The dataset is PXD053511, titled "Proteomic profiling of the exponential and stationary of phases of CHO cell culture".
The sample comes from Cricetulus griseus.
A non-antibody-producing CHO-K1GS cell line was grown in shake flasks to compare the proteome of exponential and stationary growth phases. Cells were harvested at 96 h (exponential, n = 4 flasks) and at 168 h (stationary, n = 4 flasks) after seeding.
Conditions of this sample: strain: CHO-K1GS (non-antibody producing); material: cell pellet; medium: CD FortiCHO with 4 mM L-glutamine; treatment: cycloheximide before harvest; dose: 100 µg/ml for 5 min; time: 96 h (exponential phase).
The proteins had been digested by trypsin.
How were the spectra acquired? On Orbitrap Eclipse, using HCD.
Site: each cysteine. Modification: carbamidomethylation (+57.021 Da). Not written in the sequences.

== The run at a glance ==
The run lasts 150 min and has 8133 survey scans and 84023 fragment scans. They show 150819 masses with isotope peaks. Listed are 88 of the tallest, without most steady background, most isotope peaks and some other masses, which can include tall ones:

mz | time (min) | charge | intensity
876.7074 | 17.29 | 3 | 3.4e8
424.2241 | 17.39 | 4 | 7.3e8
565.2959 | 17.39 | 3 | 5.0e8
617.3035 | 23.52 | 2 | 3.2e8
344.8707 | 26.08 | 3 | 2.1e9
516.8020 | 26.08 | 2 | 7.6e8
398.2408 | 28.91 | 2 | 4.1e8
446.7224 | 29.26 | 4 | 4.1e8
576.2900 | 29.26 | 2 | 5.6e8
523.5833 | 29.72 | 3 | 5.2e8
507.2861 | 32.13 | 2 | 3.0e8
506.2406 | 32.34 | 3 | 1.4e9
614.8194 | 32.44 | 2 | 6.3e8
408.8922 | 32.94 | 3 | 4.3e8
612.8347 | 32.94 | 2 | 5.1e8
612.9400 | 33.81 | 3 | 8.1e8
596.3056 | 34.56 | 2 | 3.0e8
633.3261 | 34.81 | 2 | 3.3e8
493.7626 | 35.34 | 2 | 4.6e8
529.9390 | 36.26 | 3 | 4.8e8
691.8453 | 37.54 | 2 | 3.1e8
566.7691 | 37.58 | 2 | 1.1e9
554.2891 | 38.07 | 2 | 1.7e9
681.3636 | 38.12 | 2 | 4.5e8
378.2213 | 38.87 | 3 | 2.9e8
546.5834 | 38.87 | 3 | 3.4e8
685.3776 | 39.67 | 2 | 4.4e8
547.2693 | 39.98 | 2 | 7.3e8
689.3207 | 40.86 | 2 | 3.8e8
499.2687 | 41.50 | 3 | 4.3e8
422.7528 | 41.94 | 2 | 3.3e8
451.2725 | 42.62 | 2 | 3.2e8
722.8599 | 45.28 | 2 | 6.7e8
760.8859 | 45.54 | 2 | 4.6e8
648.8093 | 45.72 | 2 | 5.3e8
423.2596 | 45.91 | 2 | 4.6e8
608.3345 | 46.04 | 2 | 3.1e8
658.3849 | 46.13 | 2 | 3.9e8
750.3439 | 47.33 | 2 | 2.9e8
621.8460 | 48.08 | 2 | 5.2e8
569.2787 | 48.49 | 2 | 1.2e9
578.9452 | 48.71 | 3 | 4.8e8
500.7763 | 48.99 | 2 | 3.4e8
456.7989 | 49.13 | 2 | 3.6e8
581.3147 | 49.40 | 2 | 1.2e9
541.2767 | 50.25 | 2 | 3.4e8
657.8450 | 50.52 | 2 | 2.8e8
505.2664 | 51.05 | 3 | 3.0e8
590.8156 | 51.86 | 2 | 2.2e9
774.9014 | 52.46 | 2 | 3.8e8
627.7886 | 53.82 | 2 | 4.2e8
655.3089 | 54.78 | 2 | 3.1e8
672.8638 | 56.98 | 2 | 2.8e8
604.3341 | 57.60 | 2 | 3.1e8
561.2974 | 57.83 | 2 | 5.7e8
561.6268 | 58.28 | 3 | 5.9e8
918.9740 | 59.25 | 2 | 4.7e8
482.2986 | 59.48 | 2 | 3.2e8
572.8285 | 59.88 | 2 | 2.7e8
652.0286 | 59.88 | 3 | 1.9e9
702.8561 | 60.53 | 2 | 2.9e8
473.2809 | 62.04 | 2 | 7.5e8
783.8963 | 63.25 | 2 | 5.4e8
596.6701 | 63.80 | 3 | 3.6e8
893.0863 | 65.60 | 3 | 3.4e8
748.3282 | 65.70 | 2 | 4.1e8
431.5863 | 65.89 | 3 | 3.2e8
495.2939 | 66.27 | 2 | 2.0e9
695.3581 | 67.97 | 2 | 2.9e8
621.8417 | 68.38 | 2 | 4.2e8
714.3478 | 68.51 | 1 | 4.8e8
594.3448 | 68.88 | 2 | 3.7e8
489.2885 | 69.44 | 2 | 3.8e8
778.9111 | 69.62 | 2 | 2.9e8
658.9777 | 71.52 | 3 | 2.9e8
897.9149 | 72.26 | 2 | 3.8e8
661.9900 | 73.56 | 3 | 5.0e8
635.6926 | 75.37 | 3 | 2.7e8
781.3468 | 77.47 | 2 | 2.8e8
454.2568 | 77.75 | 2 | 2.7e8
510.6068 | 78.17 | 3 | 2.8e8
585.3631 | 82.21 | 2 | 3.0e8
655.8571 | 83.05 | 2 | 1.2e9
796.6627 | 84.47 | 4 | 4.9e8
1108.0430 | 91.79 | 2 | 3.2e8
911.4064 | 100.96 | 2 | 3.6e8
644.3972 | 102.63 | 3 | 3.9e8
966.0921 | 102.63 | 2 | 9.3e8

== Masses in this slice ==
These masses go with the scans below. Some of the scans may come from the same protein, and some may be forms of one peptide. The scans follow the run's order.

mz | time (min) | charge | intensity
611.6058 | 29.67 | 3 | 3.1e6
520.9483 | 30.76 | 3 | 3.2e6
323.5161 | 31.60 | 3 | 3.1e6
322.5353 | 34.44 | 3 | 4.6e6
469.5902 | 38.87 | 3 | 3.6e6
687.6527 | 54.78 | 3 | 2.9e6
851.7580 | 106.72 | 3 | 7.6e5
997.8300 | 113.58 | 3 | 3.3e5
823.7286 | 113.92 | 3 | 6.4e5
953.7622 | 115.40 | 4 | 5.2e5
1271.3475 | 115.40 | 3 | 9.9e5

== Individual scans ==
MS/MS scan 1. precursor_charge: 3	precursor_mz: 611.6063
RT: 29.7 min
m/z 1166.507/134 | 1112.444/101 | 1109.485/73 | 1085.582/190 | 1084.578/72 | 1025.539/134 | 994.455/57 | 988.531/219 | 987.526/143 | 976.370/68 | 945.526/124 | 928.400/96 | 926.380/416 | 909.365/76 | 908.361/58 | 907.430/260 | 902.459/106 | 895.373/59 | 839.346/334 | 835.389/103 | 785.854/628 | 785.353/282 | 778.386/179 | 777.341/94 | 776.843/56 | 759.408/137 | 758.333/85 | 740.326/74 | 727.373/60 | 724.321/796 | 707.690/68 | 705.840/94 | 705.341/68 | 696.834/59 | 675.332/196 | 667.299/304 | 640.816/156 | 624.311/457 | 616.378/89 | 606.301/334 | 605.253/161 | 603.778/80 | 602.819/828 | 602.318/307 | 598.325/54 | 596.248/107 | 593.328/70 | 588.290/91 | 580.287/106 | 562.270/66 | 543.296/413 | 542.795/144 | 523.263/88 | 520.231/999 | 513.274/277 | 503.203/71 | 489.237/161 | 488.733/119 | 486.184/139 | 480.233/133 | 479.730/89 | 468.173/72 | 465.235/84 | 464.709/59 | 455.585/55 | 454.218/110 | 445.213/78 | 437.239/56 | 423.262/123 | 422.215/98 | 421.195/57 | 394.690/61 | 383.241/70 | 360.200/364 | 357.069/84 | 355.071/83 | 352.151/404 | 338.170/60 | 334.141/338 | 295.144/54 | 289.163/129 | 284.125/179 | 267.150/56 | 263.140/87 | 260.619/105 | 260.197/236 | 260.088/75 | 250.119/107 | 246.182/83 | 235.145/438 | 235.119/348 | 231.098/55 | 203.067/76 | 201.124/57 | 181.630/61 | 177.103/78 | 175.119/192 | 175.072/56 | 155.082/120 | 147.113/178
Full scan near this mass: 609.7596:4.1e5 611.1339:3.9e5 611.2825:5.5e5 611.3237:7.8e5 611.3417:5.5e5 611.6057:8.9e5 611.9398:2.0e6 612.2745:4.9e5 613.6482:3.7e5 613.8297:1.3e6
Proposed sequence: GLNHTTPGESDGFCANR, probability 0.99
Protein: Coronin (H671_7g18649, A0A061HW82)
Fragment assignments:
- y1, 175.119
- y2, 289.163
- y3, 360.200
- y4, 520.231
- y4++, 260.619
- y5, 667.299
- y6, 724.321
- y7, 839.346
- y8, 926.380
- y10, 1112.444
- y11++, 605.253
- b4, 422.215
- b5, 523.263
- b6, 624.311
- b8, 778.386
- b9, 907.430
- b9++, 454.218
- b10, 994.455
- b11, 1109.485
- b12, 1166.507
- y4-NH3, 503.203
- y8-H2O, 908.361
- y11-H2O++, 596.248
- b6-H2O, 606.301
- b9-H2O++, 445.213
- b10-H2O++, 488.733
- int SDG, 260.088
- int PGE, 284.125
- int PGESD, 486.184

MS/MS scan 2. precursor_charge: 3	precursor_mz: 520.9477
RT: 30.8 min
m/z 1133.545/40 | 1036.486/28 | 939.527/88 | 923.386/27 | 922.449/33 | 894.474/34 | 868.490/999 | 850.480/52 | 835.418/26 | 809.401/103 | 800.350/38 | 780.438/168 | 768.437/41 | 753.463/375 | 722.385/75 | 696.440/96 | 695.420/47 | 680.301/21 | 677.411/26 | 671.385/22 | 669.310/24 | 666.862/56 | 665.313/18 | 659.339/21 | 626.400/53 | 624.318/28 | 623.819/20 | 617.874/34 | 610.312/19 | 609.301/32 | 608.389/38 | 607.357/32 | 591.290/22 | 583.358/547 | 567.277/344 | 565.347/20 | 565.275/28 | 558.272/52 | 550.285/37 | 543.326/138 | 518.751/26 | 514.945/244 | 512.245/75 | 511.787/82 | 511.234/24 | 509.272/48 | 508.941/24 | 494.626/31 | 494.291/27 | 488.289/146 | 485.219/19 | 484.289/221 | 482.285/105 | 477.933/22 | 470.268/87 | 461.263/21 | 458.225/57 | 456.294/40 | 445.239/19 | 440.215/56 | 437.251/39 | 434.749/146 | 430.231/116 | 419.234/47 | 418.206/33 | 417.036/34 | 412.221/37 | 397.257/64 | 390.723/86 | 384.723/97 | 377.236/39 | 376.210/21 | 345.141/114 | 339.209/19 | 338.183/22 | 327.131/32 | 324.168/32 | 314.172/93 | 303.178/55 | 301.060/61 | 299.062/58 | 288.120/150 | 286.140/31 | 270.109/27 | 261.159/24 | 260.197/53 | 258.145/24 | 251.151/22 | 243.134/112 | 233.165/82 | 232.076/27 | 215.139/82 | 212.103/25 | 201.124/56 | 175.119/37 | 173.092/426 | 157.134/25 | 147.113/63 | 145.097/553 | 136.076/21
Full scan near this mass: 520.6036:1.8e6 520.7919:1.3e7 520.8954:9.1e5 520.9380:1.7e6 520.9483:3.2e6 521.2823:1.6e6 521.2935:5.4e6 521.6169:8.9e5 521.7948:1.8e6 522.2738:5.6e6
Proposed sequence: none found
Part of the spectrum fits: TADGIVSHLK, charge 2, m/z 520.79; its peaks: y1 147.113, b2 173.092, y2 260.197, b3 288.120, b4 345.141, y3 397.257, b5 458.225, y4 484.289, y5 583.358, y6 696.440, y7 753.463, y8 868.490, b9 894.474, y9 939.527

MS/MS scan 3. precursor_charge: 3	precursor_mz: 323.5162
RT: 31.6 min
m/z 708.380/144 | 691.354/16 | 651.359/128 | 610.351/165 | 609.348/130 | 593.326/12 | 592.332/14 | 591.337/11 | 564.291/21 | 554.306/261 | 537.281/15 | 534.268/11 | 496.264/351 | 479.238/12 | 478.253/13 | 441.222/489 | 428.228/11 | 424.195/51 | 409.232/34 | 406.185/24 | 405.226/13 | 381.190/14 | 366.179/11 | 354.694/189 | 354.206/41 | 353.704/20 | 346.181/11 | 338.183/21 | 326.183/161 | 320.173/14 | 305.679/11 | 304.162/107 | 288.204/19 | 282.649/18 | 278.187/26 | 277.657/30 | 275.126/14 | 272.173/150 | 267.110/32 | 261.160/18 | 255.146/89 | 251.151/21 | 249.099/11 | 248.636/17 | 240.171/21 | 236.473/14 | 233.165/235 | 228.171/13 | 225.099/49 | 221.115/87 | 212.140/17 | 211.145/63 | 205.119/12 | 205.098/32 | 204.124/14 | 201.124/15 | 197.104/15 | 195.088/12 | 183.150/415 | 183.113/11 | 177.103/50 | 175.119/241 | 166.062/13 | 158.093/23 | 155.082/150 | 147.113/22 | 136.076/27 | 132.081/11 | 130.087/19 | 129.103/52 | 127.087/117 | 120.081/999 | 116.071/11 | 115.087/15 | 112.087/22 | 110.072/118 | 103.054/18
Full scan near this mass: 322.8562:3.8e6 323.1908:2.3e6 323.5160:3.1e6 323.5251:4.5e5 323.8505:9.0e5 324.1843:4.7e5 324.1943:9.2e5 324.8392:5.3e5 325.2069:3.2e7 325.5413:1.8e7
Proposed sequence: IFGPIHER, probability 0.99
Protein: UDP-N-acetylglucosamine--dolichyl-phosphate N-acetylglucosaminephosphotransferase (DPAGT1, P24140)
Fragment assignments:
- y1, 175.119
- y2, 304.162
- y3, 441.222
- y3++, 221.115
- y4, 554.306
- y4++, 277.657
- y5, 651.359
- y5++, 326.183
- y6, 708.380
- y6++, 354.694
- y7++, 428.228
- b2, 261.160
- y1-NH3, 158.093
- y3-NH3, 424.195
- y4-NH3, 537.281
- y6-NH3, 691.354
- y6-NH3++, 346.181
- a2, 233.165
- int GP-CO, 127.087
- int GP, 155.082
- int FG-CO, 177.103
- int PI-CO, 183.150
- int FG, 205.098
- int PI, 211.145
- int HE-H2O, 249.099
- int IH, 251.151
- int HE, 267.110
- int GPIH, 405.226
- imm(H), 110.072
- imm(R-NH3), 112.087
- imm(F), 120.081

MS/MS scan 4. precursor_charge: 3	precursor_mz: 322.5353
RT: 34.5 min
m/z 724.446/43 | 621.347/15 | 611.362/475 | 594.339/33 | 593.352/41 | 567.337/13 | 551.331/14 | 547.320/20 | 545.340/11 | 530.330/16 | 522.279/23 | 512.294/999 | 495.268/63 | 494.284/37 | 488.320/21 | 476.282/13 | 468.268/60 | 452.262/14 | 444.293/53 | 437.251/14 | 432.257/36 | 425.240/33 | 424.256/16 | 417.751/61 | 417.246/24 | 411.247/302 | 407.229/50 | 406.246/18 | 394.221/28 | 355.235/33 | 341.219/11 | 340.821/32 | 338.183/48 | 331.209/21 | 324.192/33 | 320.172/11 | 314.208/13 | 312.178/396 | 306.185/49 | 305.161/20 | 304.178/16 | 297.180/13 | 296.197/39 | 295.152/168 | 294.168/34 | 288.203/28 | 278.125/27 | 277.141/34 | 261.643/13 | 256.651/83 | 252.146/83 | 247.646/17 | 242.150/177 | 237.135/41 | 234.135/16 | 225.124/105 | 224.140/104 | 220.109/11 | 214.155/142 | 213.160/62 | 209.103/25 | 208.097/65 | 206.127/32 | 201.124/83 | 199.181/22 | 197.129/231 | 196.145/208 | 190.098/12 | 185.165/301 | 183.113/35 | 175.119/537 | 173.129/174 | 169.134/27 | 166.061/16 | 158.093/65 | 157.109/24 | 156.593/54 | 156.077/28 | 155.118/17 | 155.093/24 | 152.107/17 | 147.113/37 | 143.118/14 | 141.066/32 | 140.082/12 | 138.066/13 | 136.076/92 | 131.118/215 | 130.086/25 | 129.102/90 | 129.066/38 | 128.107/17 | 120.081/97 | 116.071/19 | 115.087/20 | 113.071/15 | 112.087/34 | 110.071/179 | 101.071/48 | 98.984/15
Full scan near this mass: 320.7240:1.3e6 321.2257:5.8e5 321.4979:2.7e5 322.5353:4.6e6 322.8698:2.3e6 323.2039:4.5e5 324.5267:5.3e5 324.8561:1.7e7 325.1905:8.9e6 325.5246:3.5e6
Proposed sequence: LQLVTVHR, probability 0.99
Protein: UDP-N-acetylglucosamine--dolichyl-phosphate N-acetylglucosaminephosphotransferase (DPAGT1, P24140)
Fragment assignments:
- y1, 175.119
- y2, 312.178
- y2++, 156.593
- y3, 411.247
- y3++, 206.127
- y4, 512.294
- y4++, 256.651
- y5, 611.362
- y5++, 306.185
- y6, 724.446
- b2, 242.150
- b3, 355.235
- y1-H2O, 157.109
- y1-NH3, 158.093
- y2-H2O, 294.168
- y2-NH3, 295.152
- y3-NH3, 394.221
- y4-H2O, 494.284
- y4-NH3, 495.268
- y4-H2O++, 247.646
- y5-H2O, 593.352
- y5-NH3, 594.339
- y5-H2O++, 297.180
- y7-H2O++, 417.751
- b2-H2O, 224.140
- b2-NH3, 225.124
- a2, 214.155
- int VT-CO, 173.129
- int VT-H2O, 183.113
- int LV-CO, 185.165
- int VT, 201.124
- int LV, 213.160
- int VH, 237.135
- int LVT-H2O, 296.197
- int LVT, 314.208
- int TVH-H2O, 320.172
- int TVH, 338.183
- int QLV, 341.219
- int VTVH, 437.251
- imm(Q), 101.071
- imm(H), 110.071
- imm(R-NH3), 112.087

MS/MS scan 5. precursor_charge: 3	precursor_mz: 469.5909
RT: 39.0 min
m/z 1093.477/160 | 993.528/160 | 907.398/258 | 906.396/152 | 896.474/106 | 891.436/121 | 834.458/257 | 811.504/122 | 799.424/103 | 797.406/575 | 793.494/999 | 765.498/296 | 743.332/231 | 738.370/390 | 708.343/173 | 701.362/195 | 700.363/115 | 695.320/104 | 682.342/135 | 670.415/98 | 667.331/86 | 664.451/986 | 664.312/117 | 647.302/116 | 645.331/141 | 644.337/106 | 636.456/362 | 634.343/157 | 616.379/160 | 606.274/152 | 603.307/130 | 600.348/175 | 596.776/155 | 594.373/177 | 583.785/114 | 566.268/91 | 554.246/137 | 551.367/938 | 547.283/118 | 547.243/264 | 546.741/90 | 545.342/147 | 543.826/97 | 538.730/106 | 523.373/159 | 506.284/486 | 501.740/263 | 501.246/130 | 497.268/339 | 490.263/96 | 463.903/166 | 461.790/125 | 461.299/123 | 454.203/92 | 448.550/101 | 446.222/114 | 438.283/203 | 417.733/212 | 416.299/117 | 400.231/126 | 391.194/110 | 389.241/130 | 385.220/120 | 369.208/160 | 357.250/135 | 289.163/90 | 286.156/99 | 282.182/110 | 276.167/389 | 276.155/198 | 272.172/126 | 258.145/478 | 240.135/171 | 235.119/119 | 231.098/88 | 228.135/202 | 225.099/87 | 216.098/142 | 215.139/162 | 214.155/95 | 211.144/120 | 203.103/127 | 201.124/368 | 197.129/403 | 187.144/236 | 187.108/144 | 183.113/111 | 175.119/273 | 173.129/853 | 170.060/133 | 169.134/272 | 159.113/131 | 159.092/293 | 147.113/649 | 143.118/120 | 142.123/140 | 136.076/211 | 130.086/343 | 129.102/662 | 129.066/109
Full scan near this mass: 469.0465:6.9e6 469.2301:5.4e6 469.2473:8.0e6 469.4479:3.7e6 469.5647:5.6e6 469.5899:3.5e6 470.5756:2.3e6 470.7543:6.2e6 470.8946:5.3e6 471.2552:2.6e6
Proposed sequence: VSLNPVYQPHPR, probability 0.90
Protein: Coronin (H671_7g18649, A0A061HW82)
Fragment assignments:
- y1, 175.119
- y2, 272.172
- y4, 506.284
- y5, 634.343
- y6, 797.406
- y7, 896.474
- y8, 993.528
- y8++, 497.268
- b2, 187.108
- b3-H2O, 282.182
- a2, 159.113
- imm(Y), 136.076
Another precursor seems to contribute: RLPALLEK, charge 2, m/z 470.30; its peaks: y1 147.113, y2 276.155, y3 389.241, b4 438.283, b5 551.367, b6 664.451, y6 670.415, b7 793.494

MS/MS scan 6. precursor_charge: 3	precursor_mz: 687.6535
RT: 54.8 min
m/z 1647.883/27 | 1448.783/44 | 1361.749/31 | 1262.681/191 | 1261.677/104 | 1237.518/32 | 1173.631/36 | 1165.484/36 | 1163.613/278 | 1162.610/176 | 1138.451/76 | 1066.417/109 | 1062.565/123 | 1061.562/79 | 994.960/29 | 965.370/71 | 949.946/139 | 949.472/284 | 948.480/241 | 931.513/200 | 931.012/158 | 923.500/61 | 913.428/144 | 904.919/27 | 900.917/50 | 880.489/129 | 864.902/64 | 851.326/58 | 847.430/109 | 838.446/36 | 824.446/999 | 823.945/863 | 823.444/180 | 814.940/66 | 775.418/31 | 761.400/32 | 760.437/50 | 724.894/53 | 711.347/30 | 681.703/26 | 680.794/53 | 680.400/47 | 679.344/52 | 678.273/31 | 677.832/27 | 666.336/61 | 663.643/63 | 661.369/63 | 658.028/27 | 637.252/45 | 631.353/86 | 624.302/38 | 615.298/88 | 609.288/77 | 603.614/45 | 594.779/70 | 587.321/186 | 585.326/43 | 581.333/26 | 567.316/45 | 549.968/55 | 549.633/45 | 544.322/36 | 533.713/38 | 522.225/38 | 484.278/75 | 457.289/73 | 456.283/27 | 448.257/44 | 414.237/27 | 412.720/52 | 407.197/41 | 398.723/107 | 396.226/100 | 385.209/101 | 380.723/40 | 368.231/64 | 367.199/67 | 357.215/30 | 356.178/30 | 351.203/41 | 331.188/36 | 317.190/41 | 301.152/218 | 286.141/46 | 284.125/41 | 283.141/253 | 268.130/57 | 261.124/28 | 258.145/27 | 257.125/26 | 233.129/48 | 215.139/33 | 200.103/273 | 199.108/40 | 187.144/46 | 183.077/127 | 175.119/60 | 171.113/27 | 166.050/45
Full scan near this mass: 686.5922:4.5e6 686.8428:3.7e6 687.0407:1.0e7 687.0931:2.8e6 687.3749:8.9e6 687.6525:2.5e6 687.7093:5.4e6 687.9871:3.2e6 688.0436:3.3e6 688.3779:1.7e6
Proposed sequence: no confident match

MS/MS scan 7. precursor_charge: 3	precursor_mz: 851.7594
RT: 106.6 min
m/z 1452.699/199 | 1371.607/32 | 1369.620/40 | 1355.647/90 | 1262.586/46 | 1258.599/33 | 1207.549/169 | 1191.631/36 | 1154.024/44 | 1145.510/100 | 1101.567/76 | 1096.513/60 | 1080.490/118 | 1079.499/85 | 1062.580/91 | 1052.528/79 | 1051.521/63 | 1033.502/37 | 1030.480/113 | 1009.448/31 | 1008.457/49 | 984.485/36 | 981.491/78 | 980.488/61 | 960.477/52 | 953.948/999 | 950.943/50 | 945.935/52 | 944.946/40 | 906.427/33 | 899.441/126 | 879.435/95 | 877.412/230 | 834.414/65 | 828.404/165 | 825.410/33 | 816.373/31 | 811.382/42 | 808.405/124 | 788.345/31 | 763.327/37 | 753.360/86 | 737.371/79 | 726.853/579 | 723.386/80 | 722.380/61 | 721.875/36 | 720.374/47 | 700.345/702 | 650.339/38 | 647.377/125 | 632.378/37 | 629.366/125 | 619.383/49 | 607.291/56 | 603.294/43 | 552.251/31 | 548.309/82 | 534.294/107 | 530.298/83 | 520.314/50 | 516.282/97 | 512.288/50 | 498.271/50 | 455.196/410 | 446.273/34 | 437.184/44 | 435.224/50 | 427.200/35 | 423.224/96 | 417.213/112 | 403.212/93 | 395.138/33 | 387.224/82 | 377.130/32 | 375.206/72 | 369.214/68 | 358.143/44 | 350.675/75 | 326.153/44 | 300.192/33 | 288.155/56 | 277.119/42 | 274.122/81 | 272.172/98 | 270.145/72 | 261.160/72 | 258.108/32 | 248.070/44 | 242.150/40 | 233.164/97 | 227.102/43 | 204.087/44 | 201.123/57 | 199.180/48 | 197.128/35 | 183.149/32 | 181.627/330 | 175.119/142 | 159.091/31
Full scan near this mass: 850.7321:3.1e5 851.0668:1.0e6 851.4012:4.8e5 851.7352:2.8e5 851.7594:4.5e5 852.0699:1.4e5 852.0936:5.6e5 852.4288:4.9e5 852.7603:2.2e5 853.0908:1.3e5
Proposed sequence: FISSLVPPMEPPLDMAQPAEMPR, probability 0.99
Protein: Coronin (H671_7g18649, A0A061HW82)
Fragment assignments:
- y1, 175.119
- y2, 272.172
- y3, 403.212
- y5, 603.294
- y6, 700.345
- y6++, 350.675
- y7, 828.404
- y8, 899.441
- y9, 1030.480
- y10, 1145.510
- y11, 1258.599
- y12, 1355.647
- y13, 1452.699
- y13++, 726.853
- y17++, 953.948
- b2, 261.160
- b4, 435.224
- b5, 548.309
- b6, 647.377
- b10, 1101.567
- y7-NH3, 811.382
- y17-H2O++, 944.946
- y19-NH3++, 1051.521
- b4-H2O, 417.213
- b5-H2O, 530.298
- b6-H2O, 629.366
- a2, 233.164
- a5, 520.314
- a6, 619.383
- int VP, 197.128
- int IS, 201.123
- int EP, 227.102
- int ISS-H2O, 270.145
- int ISS, 288.155
- int SLV, 300.192
- int PPM, 326.153
- int PME, 358.143
- int SSLV, 387.224
- int PPLD, 423.224
- int PPME, 455.196
- int PPMEP, 552.251
Another precursor seems to contribute: LCYVALDFEQEMATAASSSSLEK, charge 3, m/z 850.73; its peaks: b2 274.122, b3 437.184, b5 607.291, y6 650.339, b6 720.374, y7 737.371, y8 808.405, y10 980.488

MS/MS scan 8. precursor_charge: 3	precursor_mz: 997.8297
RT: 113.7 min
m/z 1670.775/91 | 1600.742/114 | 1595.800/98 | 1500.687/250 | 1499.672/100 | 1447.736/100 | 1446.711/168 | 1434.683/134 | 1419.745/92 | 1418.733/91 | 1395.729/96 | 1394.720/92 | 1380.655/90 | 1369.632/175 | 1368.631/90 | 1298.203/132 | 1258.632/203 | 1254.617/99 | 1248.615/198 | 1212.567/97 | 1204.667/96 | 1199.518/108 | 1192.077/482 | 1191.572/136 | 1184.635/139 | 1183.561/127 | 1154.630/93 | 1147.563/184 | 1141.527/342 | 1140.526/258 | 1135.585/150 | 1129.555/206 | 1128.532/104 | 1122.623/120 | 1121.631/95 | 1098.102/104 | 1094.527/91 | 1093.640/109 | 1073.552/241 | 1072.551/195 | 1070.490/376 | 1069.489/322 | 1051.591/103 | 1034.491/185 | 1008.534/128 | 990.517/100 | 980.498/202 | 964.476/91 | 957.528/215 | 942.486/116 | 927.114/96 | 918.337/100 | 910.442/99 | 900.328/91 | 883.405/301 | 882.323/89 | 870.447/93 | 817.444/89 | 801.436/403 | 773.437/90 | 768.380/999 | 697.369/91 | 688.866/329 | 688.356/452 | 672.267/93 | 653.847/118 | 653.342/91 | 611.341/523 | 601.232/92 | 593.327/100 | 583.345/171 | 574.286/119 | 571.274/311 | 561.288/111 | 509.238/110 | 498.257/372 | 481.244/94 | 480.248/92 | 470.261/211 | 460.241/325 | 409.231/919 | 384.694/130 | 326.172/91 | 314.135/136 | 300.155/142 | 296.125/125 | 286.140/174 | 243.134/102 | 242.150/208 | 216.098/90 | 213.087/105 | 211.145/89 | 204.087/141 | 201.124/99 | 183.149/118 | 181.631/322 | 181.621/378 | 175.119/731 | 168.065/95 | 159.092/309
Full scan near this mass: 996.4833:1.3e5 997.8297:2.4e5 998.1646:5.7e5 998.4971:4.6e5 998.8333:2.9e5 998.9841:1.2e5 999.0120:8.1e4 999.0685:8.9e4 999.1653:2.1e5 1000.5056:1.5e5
Proposed sequence: LPDTALPTLQNGTAVMDLAWDPFDPHR, probability 0.90
Protein: Coronin (H671_7g18649, A0A061HW82)
Fragment assignments:
- y1, 175.119
- y3, 409.231
- y6, 768.380
- y6++, 384.694
- y7, 883.405
- y8, 1069.489
- y9, 1140.526
- y11, 1368.631
- y12, 1499.672
- b2, 211.145
- b3, 326.172
- b5, 498.257
- b6, 611.341
- b5-H2O, 480.248
- b6-H2O, 593.327
- a2, 183.149
- a5, 470.261
- a6, 583.345
- int PDT-H2O, 296.125
- int DLA, 300.155
- int PDT, 314.135
- imm(W), 159.092
- y8 isotope, 1070.490
- y9 isotope, 1141.527

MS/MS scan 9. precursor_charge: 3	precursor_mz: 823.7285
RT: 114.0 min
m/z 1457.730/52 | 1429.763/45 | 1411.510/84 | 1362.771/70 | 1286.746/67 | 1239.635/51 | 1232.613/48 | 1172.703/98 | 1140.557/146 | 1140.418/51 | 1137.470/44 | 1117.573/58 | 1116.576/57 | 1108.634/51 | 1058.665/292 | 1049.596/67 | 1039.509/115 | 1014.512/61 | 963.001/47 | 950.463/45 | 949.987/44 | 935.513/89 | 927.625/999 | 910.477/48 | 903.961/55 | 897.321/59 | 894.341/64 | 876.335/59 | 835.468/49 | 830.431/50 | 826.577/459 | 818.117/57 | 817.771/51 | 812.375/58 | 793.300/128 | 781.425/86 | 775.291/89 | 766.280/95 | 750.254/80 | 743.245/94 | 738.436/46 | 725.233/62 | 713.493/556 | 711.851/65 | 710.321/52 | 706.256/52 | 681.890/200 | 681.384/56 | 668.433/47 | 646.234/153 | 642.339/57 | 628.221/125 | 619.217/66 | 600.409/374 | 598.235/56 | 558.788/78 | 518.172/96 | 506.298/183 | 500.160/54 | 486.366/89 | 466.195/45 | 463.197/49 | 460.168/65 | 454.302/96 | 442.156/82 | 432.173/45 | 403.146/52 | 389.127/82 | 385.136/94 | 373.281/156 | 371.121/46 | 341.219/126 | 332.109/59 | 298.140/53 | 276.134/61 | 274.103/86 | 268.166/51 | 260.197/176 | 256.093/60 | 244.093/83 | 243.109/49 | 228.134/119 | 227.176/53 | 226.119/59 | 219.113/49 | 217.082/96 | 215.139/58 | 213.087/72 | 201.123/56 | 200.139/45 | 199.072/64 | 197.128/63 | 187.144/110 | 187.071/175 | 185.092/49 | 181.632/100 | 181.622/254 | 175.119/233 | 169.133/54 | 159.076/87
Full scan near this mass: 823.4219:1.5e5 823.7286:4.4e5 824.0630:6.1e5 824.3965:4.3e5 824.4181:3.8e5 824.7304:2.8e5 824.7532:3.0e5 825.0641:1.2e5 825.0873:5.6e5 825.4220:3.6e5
Proposed sequence: GESEDGAFTECNNMTLINLLLK, probability 0.99
Protein: UDP-N-acetylglucosamine--dolichyl-phosphate N-acetylglucosaminephosphotransferase (DPAGT1, P24140)
Fragment assignments:
- y2, 260.197
- y3, 373.281
- y3++, 187.144
- y4, 486.366
- y5, 600.409
- y6, 713.493
- y7, 826.577
- y8, 927.625
- y9, 1058.665
- y10, 1172.703
- y11, 1286.746
- b2, 187.071
- b3, 274.103
- b4, 403.146
- b5, 518.172
- b7, 646.234
- b8, 793.300
- b9, 894.341
- b13, 1411.510
- y12-NH3, 1429.763
- y14-NH3++, 830.431
- y15-NH3++, 903.961
- b3-H2O, 256.093
- b4-H2O, 385.136
- b5-H2O, 500.160
- b7-H2O, 628.221
- b8-H2O, 775.291
- b9-H2O, 876.335
- a2, 159.076
- int TL-H2O, 197.128
- int ES-H2O, 199.072
- int IN-CO, 200.139
- int TL, 215.139
- int ES, 217.082
- int AF, 219.113
- int LI, 227.176
- int IN, 228.134
- int DGA, 244.093
- int GAF, 276.134
- int SED, 332.109
- int LIN, 341.219
- int CNN, 389.127
- int LINL, 454.302

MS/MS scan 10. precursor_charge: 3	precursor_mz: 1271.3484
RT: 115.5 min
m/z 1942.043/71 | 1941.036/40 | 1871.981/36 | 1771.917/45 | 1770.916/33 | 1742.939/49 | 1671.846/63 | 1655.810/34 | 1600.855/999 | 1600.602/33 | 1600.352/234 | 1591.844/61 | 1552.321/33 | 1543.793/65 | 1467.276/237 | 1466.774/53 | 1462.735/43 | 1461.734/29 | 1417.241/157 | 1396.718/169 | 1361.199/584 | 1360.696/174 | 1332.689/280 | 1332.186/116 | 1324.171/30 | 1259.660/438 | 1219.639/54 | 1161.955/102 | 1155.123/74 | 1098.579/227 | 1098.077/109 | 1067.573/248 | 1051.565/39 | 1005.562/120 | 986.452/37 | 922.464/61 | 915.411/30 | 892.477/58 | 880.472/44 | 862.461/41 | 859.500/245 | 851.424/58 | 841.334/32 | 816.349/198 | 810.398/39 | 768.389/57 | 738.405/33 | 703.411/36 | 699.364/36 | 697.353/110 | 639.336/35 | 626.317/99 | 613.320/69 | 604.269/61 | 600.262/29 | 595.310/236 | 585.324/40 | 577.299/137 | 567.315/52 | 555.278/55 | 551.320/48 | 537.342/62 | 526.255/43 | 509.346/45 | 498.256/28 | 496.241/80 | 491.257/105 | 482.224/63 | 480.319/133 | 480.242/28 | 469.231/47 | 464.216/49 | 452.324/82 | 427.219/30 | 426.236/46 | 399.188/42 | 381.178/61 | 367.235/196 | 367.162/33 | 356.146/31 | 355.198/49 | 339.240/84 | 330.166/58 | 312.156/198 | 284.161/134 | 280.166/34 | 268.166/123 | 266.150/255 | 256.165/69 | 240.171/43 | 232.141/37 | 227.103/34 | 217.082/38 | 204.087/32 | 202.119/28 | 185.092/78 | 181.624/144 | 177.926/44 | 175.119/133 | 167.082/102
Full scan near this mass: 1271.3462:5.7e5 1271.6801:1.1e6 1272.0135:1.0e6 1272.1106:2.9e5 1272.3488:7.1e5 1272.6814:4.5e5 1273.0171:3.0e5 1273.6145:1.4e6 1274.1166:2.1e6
Proposed sequence: DTLPSVPGIVLGPEELPVEVVQFHPTSDGVLVSTAGR, probability 0.99
Protein: Coronin (H671_7g18649, A0A061HW82)
Fragment assignments:
- y1, 175.119
- y2, 232.141
- y5, 491.257
- y7, 703.411
- y9, 859.500
- y13, 1259.660
- y14, 1396.718
- y15, 1543.793
- y16, 1671.846
- y17, 1770.916
- y21++, 1098.077
- y25++, 1332.186
- y26++, 1360.696
- y27++, 1417.241
- y28++, 1466.774
- y31++, 1600.352
- b2, 217.082
- b3, 330.166
- b4, 427.219
- b6, 613.320
- b9, 880.472
- y31-NH3++, 1591.844
- b3-H2O, 312.156
- b5-H2O, 496.241
- b6-H2O, 595.310
- b9-H2O, 862.461
- a6, 585.324
- int PSV-H2O, 266.150
- int PGI, 268.166
- int PSV, 284.161
- int PEE, 356.146
- int VPGI, 367.235
- int PEEL, 469.231
- int PGIVL, 480.319
- int PGIVLG, 537.342
- int PSVPGI, 551.320
- y21++ isotope, 1098.579
- y25++ isotope, 1332.689
- y17 isotope, 1771.917

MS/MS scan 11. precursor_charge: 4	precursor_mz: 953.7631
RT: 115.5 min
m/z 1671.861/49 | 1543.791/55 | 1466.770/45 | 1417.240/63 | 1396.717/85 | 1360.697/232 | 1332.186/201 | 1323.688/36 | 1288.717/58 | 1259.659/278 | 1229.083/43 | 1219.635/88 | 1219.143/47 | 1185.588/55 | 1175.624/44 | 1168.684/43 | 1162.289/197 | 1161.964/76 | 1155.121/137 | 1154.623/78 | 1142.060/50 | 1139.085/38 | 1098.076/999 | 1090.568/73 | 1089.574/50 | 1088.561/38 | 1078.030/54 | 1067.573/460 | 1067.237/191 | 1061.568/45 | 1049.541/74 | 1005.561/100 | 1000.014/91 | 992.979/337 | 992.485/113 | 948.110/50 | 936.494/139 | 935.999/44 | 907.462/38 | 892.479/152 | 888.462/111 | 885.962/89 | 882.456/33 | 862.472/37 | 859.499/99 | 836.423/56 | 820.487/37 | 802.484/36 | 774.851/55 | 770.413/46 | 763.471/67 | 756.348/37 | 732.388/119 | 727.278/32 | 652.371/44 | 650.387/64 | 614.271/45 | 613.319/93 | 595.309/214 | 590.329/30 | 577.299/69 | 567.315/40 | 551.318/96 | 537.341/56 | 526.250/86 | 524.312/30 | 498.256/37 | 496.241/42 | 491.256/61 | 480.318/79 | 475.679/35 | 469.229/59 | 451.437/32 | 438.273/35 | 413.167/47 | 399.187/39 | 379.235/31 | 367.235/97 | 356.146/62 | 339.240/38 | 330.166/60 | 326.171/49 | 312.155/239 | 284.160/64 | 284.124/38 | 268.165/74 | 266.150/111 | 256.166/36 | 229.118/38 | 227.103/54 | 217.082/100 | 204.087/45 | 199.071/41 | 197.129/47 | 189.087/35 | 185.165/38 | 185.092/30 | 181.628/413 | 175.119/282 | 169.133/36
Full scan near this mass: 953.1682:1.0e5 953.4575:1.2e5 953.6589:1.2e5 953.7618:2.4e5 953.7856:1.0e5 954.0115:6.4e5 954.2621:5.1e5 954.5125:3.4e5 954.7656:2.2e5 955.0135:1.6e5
The same neutral mass as scan 10, at another charge and at about the same time. Shared peaks include scan 10's y14, y15, y16, y21++, y25++, y26++, y27++ and y28++.
Proposed sequence: DTLPSVPGIVLGPEELPVEVVQFHPTSDGVLVSTAGR, probability 0.99
Protein: Coronin (H671_7g18649, A0A061HW82)
Fragment assignments:
- y1, 175.119
- y5, 491.256
- y6, 590.329
- y8, 802.484
- y9, 859.499
- y11, 1061.568
- y13, 1259.659
- y14, 1396.717
- y15, 1543.791
- y16, 1671.861
- y16++, 836.423
- y17++, 885.962
- y19++, 1000.014
- y20++, 1049.541
- y21++, 1098.076
- y21+++, 732.388
- y22++, 1154.623
- y23++, 1219.143
- y25++, 1332.186
- y25+++, 888.462
- y26++, 1360.697
- y26+++, 907.462
- y27++, 1417.240
- y28++, 1466.770
- y31+++, 1067.237
- b2, 217.082
- b3, 330.166
- b6, 613.319
- y21-NH3++, 1089.574
- y25-NH3++, 1323.688
- b2-H2O, 199.071
- b3-H2O, 312.155
- b5-H2O, 496.241
- b6-H2O, 595.309
- b9-H2O, 862.472
- a2, 189.087
- int VP-CO, 169.133
- int PS, 185.092
- int VP, 197.129
- int PE, 227.103
- int VE, 229.118
- int PSV-H2O, 266.150
- int PGI, 268.165
- int GPE, 284.124
- int PSV, 284.160
- int PVE, 326.171
- int PEE, 356.146
- int VPGI, 367.235
- int GPEE, 413.167
- int PEEL, 469.229
- int PGIVL, 480.318
- int PVEVV, 524.312
- int PGIVLG, 537.341
- int PSVPGI, 551.318
- y31+++ isotope, 1067.573
- y22++ isotope, 1155.121
- y23++ isotope, 1219.635

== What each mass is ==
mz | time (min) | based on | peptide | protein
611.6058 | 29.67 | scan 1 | GLNHTTPGESDGFCANR | Coronin (A0A061HW82)
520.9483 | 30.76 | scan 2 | unknown | -
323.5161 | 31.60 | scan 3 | IFGPIHER | DPAGT1
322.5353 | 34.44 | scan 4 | LQLVTVHR | DPAGT1
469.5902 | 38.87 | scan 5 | VSLNPVYQPHPR | Coronin (A0A061HW82)
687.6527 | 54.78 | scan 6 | unknown | -
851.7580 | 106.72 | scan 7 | FISSLVPPMEPPLDMAQPAEMPR | Coronin (A0A061HW82)
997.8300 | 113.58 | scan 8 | LPDTALPTLQNGTAVMDLAWDPFDPHR | Coronin (A0A061HW82)
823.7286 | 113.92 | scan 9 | GESEDGAFTECNNMTLINLLLK | DPAGT1
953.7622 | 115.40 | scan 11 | DTLPSVPGIVLGPEELPVEVVQFHPTSDGVLVSTAGR | Coronin (A0A061HW82)
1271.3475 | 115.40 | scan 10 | DTLPSVPGIVLGPEELPVEVVQFHPTSDGVLVSTAGR | Coronin (A0A061HW82)

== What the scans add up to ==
- Scans 1, 5, 7, 8, 10 and 11: 5 peptides of Coronin (H671_7g18649, A0A061HW82). These scans cover residues 133-169, 404-438, 511-527 and 552-578 of its 1067 residues.
- Scans 3, 4 and 9: 3 peptides of UDP-N-acetylglucosamine--dolichyl-phosphate N-acetylglucosaminephosphotransferase (DPAGT1, P24140). These scans cover residues 340-377 of its 408 residues.